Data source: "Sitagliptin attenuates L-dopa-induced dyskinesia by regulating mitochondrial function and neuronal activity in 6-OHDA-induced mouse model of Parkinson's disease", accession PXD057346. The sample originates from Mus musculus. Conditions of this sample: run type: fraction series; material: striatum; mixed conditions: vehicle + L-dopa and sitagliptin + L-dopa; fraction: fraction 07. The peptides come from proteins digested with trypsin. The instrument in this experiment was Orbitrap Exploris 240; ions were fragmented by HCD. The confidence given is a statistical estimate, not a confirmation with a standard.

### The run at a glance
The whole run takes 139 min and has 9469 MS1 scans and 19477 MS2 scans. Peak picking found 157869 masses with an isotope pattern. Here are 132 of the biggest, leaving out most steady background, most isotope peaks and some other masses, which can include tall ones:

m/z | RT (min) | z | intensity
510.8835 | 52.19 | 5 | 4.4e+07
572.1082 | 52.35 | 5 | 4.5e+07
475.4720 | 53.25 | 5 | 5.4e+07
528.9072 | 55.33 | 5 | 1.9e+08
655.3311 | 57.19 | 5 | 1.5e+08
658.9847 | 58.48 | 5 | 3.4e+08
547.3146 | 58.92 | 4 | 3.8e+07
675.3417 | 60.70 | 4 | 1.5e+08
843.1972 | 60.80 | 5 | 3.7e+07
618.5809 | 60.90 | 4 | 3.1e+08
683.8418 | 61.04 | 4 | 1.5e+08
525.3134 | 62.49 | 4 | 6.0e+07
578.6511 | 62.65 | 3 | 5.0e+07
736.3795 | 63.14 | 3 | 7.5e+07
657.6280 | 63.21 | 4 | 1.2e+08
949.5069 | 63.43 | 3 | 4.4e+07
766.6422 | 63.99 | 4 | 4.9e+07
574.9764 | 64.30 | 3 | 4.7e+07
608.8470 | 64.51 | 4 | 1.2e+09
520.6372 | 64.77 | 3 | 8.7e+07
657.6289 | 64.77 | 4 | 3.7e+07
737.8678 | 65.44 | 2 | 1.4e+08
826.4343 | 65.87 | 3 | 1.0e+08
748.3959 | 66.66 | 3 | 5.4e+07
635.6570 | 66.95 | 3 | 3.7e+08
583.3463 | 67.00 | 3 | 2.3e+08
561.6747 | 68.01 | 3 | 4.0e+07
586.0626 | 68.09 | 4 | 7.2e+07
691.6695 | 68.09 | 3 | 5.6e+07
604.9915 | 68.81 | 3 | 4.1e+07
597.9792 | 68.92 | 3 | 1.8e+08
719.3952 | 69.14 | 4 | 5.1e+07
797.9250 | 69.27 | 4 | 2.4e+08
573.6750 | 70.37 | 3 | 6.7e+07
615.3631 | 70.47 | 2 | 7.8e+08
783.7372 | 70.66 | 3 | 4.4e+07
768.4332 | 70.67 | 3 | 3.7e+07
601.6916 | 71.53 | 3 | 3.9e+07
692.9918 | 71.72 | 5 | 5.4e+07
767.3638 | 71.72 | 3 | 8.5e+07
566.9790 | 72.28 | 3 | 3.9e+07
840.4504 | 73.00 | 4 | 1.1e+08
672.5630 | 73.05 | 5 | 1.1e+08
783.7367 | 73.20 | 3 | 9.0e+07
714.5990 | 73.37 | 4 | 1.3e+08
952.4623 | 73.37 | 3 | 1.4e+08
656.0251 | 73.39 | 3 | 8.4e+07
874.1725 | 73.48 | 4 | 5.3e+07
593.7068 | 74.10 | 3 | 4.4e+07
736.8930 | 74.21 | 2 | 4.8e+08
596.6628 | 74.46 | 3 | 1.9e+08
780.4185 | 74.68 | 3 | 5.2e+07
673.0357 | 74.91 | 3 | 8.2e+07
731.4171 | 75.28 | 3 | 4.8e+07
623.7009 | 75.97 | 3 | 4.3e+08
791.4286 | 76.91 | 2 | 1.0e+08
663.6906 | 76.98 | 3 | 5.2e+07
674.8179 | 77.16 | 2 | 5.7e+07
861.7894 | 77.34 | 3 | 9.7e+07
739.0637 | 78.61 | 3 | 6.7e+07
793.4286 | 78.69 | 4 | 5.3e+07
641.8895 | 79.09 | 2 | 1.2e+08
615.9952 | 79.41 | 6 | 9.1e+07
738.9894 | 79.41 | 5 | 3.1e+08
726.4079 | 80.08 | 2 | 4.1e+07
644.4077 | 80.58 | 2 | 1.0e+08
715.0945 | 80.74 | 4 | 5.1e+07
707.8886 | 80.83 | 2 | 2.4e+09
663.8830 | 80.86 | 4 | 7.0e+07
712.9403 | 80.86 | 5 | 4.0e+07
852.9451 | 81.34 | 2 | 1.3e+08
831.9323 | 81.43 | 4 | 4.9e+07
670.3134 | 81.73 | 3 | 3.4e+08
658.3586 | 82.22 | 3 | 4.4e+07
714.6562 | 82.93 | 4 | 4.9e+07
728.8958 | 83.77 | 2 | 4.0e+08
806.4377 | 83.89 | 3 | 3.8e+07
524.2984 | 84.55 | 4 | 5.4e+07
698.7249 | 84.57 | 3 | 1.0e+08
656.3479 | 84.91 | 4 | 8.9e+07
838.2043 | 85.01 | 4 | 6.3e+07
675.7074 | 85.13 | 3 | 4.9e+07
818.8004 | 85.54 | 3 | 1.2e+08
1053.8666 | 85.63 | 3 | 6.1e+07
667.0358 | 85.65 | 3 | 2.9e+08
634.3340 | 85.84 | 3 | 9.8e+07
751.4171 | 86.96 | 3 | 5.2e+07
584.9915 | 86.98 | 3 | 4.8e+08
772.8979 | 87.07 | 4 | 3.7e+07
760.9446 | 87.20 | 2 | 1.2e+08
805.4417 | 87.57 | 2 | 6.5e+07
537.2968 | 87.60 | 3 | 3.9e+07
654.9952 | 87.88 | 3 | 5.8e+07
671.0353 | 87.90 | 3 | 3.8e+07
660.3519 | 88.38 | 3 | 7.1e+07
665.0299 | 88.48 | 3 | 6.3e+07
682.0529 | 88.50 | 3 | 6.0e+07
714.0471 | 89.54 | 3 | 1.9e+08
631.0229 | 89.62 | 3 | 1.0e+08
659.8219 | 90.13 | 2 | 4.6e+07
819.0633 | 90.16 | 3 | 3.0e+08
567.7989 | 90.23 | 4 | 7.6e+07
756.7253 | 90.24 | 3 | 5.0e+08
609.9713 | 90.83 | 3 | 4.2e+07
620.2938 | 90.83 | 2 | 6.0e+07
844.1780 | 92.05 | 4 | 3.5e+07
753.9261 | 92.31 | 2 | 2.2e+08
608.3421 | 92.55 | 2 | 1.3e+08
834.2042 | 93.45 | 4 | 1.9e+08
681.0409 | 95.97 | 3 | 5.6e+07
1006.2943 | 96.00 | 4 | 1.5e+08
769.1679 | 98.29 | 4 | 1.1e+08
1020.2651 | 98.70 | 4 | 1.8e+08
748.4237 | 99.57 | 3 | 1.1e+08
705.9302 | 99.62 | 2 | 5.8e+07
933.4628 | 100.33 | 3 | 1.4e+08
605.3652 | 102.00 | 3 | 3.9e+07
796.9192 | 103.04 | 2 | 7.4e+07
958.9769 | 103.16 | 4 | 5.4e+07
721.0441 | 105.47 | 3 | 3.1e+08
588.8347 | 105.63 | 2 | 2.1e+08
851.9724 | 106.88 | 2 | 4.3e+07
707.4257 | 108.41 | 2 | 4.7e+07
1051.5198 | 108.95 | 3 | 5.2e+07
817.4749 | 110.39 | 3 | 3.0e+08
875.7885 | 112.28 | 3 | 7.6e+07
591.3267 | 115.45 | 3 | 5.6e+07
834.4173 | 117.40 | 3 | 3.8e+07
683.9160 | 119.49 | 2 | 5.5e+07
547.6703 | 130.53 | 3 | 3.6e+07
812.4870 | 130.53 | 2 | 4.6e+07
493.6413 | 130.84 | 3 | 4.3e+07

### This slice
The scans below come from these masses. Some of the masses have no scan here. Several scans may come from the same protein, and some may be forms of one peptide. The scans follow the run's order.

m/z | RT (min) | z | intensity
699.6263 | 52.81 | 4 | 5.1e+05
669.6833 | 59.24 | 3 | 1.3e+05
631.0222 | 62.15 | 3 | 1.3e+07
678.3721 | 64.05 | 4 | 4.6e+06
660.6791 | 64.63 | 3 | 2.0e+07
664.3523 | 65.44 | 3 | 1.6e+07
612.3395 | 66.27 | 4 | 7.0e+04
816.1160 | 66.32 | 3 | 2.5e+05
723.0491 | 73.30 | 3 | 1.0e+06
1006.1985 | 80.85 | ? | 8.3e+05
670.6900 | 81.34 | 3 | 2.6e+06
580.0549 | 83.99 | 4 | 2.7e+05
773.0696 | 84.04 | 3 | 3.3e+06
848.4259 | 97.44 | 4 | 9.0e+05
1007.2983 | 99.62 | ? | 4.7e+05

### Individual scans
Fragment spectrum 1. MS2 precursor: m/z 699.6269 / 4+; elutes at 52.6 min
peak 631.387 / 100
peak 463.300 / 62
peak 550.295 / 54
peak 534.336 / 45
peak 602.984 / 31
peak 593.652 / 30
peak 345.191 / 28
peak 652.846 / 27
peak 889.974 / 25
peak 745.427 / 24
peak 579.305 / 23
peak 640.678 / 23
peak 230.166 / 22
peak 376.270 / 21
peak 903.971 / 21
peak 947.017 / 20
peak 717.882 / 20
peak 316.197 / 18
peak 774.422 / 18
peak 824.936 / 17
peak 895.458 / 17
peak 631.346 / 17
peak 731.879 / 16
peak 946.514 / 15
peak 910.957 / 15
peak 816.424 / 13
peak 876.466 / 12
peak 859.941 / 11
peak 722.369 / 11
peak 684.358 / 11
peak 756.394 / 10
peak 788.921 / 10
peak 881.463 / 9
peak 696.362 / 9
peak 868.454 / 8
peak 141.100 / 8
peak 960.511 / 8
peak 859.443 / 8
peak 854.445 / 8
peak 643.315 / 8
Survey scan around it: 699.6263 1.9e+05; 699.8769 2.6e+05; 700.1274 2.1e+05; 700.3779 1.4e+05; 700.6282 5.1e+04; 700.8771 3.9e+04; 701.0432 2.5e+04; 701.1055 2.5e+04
Top hit: (+229.16)-DPSNPIRRPISADSAIMNPASK(+229.16) (prob. 99%)
Interpreted peaks: 230.166 (intact tag), 316.197 (y4++), 345.191 (b1), 376.270 (y1), 463.300 (y2), 534.336 (y3), 550.295 (b13+++), 579.305 (b14+++), 602.984 (b15+++), 631.387 (y4), 640.678 (b16+++), 643.315 (b4), 684.358 (b17+++), 722.369 (b18+++), 745.427 (y5), 816.424 (b13-NH3++), 824.936 (b13++), 859.443 (y6-NH3), 859.941 (b14-NH3++), 868.454 (b14++), 876.466 (y6), 895.458 (b15-NH3++), 903.971 (b15++), 960.511 (b16++)

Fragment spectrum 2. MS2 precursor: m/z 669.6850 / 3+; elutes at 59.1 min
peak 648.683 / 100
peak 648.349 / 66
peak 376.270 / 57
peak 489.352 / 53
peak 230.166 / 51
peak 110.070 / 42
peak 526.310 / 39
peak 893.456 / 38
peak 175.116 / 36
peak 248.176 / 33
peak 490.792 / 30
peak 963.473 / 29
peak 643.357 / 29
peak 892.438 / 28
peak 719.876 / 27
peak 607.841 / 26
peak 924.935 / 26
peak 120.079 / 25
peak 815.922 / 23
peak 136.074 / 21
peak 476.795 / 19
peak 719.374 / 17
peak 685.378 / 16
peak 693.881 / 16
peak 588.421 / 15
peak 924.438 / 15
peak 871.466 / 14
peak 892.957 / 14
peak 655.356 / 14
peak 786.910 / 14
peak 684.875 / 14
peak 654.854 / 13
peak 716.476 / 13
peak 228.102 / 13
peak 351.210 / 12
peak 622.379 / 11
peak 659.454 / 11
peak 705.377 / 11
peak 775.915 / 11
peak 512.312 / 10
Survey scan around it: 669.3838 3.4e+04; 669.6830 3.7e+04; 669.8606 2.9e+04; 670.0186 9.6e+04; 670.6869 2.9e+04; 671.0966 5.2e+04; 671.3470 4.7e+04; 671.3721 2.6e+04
Top hit: (+229.16)-M(+15.99)AVRNNLAGAEELFAR (prob. 90%)
Interpreted peaks: 120.079 (immonium F), 175.116 (y1), 815.922 (y15++), 892.438 (y8), 963.473 (y9)

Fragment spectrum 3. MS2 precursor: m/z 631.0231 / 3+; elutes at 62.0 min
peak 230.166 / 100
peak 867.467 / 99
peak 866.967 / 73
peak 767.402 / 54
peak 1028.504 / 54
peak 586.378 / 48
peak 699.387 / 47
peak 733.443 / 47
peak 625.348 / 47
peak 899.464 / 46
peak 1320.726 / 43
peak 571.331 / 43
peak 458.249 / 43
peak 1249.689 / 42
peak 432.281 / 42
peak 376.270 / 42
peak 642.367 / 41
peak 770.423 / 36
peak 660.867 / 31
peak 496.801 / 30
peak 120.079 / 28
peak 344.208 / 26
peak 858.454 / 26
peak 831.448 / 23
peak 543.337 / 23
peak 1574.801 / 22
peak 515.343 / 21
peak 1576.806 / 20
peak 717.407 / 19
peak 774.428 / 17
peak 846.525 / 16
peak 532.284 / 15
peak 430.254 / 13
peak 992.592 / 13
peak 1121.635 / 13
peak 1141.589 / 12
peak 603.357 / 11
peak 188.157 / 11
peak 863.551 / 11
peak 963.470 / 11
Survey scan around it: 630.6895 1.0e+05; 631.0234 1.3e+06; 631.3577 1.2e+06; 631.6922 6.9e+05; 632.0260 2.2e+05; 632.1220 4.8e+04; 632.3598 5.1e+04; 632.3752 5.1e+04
Top hit: (+229.16)-NNLAGAEELFARK(+229.16) (prob. 99%)
Interpreted peaks: 120.079 (immonium F), 230.166 (intact tag), 344.208 (b1), 376.270 (y1), 430.254 (a2), 432.281 (y5++), 458.249 (b2), 496.801 (y6++), 515.343 (y2-NH3), 543.337 (a3), 571.331 (b3), 586.378 (y3-NH3), 625.348 (y9++), 642.367 (b4), 660.867 (y10++), 699.387 (b5), 717.407 (y11++), 733.443 (y4-NH3), 770.423 (b6), 774.428 (y12++), 846.525 (y5-NH3), 863.551 (y5), 899.464 (b7), 992.592 (y6), 1028.504 (b8), 1121.635 (y7), 1141.589 (b9), 1249.689 (y9), 1320.726 (y10)

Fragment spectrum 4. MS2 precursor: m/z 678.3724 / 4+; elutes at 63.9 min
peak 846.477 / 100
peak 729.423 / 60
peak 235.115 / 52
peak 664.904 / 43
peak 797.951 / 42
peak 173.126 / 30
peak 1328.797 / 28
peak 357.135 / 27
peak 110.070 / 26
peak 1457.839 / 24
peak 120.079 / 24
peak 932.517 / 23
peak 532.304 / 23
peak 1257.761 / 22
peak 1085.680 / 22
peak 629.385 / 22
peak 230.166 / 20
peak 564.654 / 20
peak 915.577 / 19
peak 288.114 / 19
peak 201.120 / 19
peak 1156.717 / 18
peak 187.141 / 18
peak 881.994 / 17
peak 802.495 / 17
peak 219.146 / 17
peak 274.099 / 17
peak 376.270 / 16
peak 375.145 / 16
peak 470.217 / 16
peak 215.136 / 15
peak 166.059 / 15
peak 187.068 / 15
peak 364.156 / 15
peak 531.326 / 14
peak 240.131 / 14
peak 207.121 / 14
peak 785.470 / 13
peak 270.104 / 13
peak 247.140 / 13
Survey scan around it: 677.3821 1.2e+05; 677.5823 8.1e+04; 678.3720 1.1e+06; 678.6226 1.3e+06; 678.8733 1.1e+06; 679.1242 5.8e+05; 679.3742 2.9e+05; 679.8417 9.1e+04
Top hit: ISGETIFVTAPHEATAGIIGVNRK(+229.16) (prob. 99%)
Interpreted peaks: 110.070 (immonium H), 120.079 (immonium F), 173.126 (a2), 187.068 (GE internal), 187.141 (TI-CO internal), 201.120 (b2), 207.121 (PH-CO internal), 215.136 (TI internal), 219.146 (FV-CO internal), 230.166 (intact tag), 235.115 (PH internal), 240.131 (b3-H2O), 247.140 (FV internal), 270.104 (GET-H2O internal), 274.099 (SGE internal), 288.114 (GET internal), 364.156 (PHE internal), 375.145 (SGET internal), 376.270 (y1), 470.217 (b5-H2O), 532.304 (y13+++), 564.654 (y14+++), 629.385 (y10++), 664.904 (y11++), 729.423 (y12++), 785.470 (y5-NH3), 797.951 (y13++), 802.495 (y5), 846.477 (y14++), 881.994 (y15++), 915.577 (y6), 932.517 (y16++), 1085.680 (y8), 1156.717 (y9), 1257.761 (y10), 1328.797 (y11), 1457.839 (y12)

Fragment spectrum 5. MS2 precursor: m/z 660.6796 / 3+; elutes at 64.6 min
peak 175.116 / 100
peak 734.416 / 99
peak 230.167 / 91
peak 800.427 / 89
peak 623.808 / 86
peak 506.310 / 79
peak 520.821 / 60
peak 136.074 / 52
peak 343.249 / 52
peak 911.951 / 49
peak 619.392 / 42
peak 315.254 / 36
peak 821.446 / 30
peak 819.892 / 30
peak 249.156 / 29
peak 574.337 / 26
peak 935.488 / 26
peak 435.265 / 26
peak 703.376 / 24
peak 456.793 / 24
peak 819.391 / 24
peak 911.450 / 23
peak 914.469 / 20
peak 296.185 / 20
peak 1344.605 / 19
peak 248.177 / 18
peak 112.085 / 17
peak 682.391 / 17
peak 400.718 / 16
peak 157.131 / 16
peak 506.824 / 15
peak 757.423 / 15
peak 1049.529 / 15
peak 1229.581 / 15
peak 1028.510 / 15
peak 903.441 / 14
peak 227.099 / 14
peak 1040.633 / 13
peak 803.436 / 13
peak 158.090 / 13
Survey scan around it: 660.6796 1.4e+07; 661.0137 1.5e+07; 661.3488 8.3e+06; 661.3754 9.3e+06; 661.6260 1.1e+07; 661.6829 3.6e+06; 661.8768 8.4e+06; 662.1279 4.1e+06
Top hit: (+229.16)-IYIDSNNNPERFLR (prob. 99%)
Interpreted peaks: 112.085 (immonium R-NH3), 136.074 (immonium Y), 158.090 (y1-NH3), 175.116 (y1), 227.099 (PE internal), 230.167 (intact tag), 296.185 (y4++), 315.254 (a1), 343.249 (b1), 400.718 (y6-NH3++), 435.265 (y3), 506.310 (b2), 574.337 (y4-NH3), 619.392 (b3), 623.808 (y10++), 703.376 (y5-NH3), 734.416 (b4), 800.427 (y6-NH3), 803.436 (b5-H2O), 819.391 (y13++), 819.892 (y13++ M+1), 821.446 (b5), 914.469 (y7-NH3), 935.488 (b6), 1028.510 (y8-NH3), 1049.529 (b7), 1229.581 (y10-NH3), 1344.605 (y11-NH3)

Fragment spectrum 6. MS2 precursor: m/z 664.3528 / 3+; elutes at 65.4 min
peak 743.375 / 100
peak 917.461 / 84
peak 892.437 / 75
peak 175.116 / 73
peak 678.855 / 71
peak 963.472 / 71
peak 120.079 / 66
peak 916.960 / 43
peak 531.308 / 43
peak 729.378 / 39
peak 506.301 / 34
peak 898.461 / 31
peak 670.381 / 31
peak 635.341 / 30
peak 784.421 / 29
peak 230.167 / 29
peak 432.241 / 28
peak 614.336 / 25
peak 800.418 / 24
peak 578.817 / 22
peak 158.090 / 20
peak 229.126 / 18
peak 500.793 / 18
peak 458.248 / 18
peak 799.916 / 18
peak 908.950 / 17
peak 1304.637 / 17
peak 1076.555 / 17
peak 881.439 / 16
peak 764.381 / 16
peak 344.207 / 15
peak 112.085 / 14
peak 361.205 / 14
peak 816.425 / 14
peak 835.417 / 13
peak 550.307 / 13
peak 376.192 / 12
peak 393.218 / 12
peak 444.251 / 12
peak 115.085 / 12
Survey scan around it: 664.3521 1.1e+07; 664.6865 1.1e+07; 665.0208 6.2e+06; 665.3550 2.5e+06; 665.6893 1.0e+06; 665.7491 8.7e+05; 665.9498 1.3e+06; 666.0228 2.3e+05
Compared with scan 2, the neutral mass is about 16.00 Da lighter. The peaks in common include that scan's y1, y8 and y9.
Top hit: (+229.16)-MAVRNNLAGAEELFAR (prob. 99%)
Interpreted peaks: 112.085 (immonium R-NH3), 120.079 (immonium F), 158.090 (y1-NH3), 175.116 (y1), 229.126 (y2-NH3), 230.167 (intact tag), 344.207 (b4++), 361.205 (b1), 376.192 (y3-NH3), 393.218 (y3), 432.241 (b2), 458.248 (b6++), 506.301 (y4), 531.308 (b3), 550.307 (b8++), 578.817 (b9++), 614.336 (b10++), 635.341 (y5), 670.381 (b4-NH3), 678.855 (b11++), 743.375 (b12++), 764.381 (y6), 784.421 (b5-NH3), 799.916 (b13++), 800.418 (b13++ M+1), 835.417 (y7), 892.437 (y8), 898.461 (b6-NH3), 963.472 (y9), 1076.555 (y10), 1304.637 (y12)

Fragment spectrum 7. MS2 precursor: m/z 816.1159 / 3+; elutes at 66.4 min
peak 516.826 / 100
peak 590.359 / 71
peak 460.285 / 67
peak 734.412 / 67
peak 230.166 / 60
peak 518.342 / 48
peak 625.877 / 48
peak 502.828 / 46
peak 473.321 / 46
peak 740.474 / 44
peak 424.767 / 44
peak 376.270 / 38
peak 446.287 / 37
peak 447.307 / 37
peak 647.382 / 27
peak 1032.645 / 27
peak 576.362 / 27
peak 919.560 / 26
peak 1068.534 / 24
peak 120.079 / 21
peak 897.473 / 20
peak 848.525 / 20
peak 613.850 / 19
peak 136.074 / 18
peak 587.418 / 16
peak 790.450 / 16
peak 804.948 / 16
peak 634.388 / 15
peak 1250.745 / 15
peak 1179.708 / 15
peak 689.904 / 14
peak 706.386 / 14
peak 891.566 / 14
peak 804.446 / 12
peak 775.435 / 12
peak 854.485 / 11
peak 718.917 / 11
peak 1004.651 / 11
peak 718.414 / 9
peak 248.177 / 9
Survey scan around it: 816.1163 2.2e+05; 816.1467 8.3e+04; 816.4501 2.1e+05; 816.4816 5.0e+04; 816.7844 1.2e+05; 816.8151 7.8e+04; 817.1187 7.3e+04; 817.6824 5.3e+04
Top hit: (+229.16)-K(+229.16)FNALFAQGNYSEAAK(+229.16) (prob. 99%)
Interpreted peaks: 120.079 (immonium F), 136.074 (immonium Y), 230.166 (intact tag), 376.270 (y1), 424.767 (b3++), 447.307 (y2), 460.285 (b4++), 516.826 (b5++), 518.342 (y3), 587.418 (b1), 590.359 (b6++), 625.877 (b7++), 647.382 (y4), 689.904 (b8++), 718.414 (b9++), 718.917 (b9++ M+1), 734.412 (y5), 775.435 (b10++), 848.525 (b3), 891.566 (a4), 897.473 (y6), 919.560 (b4), 1004.651 (a5), 1032.645 (b5), 1068.534 (y8), 1179.708 (b6), 1250.745 (b7)

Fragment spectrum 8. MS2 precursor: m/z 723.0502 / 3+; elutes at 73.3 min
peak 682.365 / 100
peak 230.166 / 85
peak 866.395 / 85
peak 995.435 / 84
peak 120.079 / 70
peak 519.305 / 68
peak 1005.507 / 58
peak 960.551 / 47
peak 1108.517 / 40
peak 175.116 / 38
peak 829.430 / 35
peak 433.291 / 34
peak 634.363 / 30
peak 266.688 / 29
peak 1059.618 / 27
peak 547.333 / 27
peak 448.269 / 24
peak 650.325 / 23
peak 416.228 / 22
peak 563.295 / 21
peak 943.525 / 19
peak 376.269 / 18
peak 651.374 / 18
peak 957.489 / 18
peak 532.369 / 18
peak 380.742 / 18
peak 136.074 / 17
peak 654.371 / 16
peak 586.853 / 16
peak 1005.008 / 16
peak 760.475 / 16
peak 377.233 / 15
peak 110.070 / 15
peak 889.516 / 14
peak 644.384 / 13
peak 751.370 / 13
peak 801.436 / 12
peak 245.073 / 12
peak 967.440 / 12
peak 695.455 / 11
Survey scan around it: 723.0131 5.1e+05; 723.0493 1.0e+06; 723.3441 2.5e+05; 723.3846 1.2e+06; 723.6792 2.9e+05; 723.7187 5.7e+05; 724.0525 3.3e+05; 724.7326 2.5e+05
Top hit: (+229.16)-GQ(+0.98)FSTDELVAEVEK(+229.16)R (prob. 98%)
Interpreted peaks: 120.079 (immonium F), 175.116 (y1), 230.166 (intact tag), 245.073 (DE internal), 266.688 (y2++), 380.742 (y4++), 416.228 (b2), 532.369 (y2), 563.295 (b3), 586.853 (y8++), 644.384 (y3-NH3), 650.325 (b4), 651.374 (y9++), 751.370 (b5), 760.475 (y4), 866.395 (b6), 889.516 (y5), 943.525 (y6-NH3), 960.551 (y6), 967.440 (a7), 995.435 (b7), 1059.618 (y7), 1108.517 (b8)

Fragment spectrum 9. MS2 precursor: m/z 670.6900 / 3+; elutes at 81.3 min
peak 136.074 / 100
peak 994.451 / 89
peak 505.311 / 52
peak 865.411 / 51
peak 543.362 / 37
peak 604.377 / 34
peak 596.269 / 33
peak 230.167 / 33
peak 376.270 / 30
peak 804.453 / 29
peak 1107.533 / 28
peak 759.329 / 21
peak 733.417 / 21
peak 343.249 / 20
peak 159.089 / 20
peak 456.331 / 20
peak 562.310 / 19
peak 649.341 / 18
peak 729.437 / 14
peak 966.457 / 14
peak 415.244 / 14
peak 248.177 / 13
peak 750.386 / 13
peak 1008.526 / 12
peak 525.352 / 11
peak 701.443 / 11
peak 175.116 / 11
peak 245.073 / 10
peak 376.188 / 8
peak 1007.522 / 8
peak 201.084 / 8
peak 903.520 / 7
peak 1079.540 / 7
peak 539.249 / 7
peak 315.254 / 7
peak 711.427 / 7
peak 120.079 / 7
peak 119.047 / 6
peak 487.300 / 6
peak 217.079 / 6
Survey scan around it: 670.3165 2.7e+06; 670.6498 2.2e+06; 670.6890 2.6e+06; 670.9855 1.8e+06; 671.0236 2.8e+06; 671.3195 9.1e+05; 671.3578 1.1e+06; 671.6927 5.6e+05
Top hit: (+229.16)-GQFSTDELVAEVEK(+229.16) (prob. 99%)
Interpreted peaks: 120.079 (immonium F), 201.084 (AE internal), 217.079 (TD internal), 230.167 (intact tag), 245.073 (DE internal), 376.270 (y1), 415.244 (b2), 487.300 (y2-H2O), 505.311 (y2), 562.310 (b3), 604.377 (y3), 649.341 (b4), 733.417 (y4), 750.386 (b5), 804.453 (y5), 865.411 (b6), 903.520 (y6), 966.457 (a7), 994.451 (b7), 1079.540 (a8), 1107.533 (b8)

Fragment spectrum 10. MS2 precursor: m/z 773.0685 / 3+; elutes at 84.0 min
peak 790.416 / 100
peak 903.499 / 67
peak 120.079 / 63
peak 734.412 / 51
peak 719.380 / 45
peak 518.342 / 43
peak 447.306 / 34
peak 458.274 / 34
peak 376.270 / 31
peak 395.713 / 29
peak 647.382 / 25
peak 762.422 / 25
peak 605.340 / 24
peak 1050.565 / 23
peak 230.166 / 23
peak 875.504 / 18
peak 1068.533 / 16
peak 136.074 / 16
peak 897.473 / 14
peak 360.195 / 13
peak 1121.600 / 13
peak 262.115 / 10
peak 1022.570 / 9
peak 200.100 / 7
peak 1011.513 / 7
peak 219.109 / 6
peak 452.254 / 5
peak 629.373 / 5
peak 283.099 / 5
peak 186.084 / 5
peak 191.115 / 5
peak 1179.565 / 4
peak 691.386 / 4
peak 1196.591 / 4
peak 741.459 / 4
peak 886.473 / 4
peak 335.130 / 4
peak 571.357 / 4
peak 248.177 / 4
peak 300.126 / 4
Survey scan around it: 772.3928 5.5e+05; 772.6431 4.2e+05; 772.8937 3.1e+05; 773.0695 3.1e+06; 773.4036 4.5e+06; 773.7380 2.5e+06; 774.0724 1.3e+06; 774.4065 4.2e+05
Relative to scan 7, this peptide measures about 129.14 Da lighter. Shared peaks include that scan's y1, y2, y3, y4, y5, y6 and y8. Moved by the same mass, divided by the ion's charge: scan 7's b1 to 458.274, b3 to 719.380, b3++ to 360.195, b4 to 790.416, b4++ to 395.713.
Top hit: (+229.16)-K(+100.02)FNALFAQGNYSEAAK(+229.16) (prob. 90%)
Interpreted peaks: 120.079 (immonium F), 136.074 (immonium Y), 186.084 (NA internal), 191.115 (FA-CO internal), 200.100 (AQ internal), 219.109 (FA internal), 230.166 (intact tag), 262.115 (FN internal), 300.126 (QGN internal), 335.130 (GNY internal), 360.195 (b3++), 376.270 (y1), 395.713 (b4++), 447.306 (y2), 452.254 (b5++), 458.274 (b1), 518.342 (y3), 605.340 (b2), 629.373 (y4-H2O), 647.382 (y4), 691.386 (a3), 719.380 (b3), 734.412 (y5), 762.422 (a4), 790.416 (b4), 875.504 (a5), 886.473 (b5-NH3), 897.473 (y6), 903.499 (b5), 1011.513 (y7), 1022.570 (a6), 1050.565 (b6), 1068.533 (y8), 1121.600 (b7), 1179.565 (y9-NH3), 1196.591 (y9)

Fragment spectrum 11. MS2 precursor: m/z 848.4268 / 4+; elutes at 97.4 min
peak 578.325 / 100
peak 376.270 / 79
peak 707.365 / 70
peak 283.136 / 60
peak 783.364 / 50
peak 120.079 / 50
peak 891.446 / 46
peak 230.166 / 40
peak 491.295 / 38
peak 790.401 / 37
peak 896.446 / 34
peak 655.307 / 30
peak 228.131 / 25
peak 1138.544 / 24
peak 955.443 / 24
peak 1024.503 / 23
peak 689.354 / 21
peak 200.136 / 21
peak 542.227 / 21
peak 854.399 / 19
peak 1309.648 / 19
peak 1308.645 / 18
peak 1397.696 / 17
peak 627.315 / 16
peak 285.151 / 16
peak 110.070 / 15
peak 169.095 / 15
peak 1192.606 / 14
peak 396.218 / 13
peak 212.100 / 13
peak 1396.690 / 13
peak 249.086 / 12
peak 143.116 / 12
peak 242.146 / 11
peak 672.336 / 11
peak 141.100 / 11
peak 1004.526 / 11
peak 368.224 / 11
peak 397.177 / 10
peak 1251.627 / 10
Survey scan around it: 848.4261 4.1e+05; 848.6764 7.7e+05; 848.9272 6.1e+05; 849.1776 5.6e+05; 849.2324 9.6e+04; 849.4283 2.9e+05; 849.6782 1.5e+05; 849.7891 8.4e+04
Top hit: FQEHLQLQNLGINPANIGFSTLTM(+15.99)ESDK(+229.16) (prob. 99%)
Interpreted peaks: 110.070 (immonium H), 120.079 (immonium F), 141.100 (PA-CO internal), 169.095 (PA internal), 200.136 (NL-CO internal), 212.100 (NP internal), 228.131 (NL internal), 230.166 (intact tag), 242.146 (LQ internal), 249.086 (TM(+15.99) internal), 283.136 (NPA internal), 285.151 (NLG internal), 376.270 (y1), 396.218 (INPA internal), 397.177 (NPAN internal), 491.295 (y2), 542.227 (b4), 578.325 (y3), 627.315 (a5), 655.307 (b5), 689.354 (y4-H2O), 707.365 (y4), 783.364 (b6), 790.401 (y5-CH4SO), 854.399 (y5), 891.446 (y6-CH4SO), 896.446 (b7), 955.443 (y6), 1004.526 (y7-CH4SO), 1024.503 (b8), 1138.544 (b9), 1192.606 (y9-CH4SO), 1251.627 (b10), 1308.645 (b11), 1309.648 (b11 M+1), 1396.690 (y11-CH4SO), 1397.696 (y11-CH4SO M+1)

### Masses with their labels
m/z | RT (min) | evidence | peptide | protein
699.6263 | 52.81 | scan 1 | (+229.16)-DPSNPIRRPISADSAIMNPASK(+229.16) | Cltc
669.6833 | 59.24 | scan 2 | (+229.16)-M(+15.99)AVRNNLAGAEELFAR | Cltc
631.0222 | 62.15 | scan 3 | (+229.16)-NNLAGAEELFARK(+229.16) | Cltc
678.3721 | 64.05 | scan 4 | ISGETIFVTAPHEATAGIIGVNRK(+229.16) | Cltc
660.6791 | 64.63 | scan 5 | (+229.16)-IYIDSNNNPERFLR | Cltc
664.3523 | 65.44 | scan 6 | (+229.16)-MAVRNNLAGAEELFAR | Cltc
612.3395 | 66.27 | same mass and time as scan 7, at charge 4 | (+229.16)-K(+229.16)FNALFAQGNYSEAAK(+229.16) | Cltc
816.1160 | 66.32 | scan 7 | (+229.16)-K(+229.16)FNALFAQGNYSEAAK(+229.16) | Cltc
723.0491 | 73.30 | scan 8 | (+229.16)-GQ(+0.98)FSTDELVAEVEK(+229.16)R | Cltc
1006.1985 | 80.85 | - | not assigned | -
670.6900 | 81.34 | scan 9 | (+229.16)-GQFSTDELVAEVEK(+229.16) | Cltc
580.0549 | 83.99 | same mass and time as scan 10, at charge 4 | (+229.16)-K(+100.02)FNALFAQGNYSEAAK(+229.16) | Cltc
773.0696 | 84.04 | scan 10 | (+229.16)-K(+100.02)FNALFAQGNYSEAAK(+229.16) | Cltc
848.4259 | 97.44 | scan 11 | FQEHLQLQNLGINPANIGFSTLTM(+15.99)ESDK(+229.16) | Cltc
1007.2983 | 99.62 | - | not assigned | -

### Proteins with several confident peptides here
- Scans 1, 2, 3, 4, 5, 6, 7, 8, 9, 10 and 11: 9 peptides of Clathrin heavy chain 1 (Cltc, Q68FD5). These scans cover residues 9-36, 57-78, 298-321, 351-382, 838-852 and 882-895 of its 1675 residues.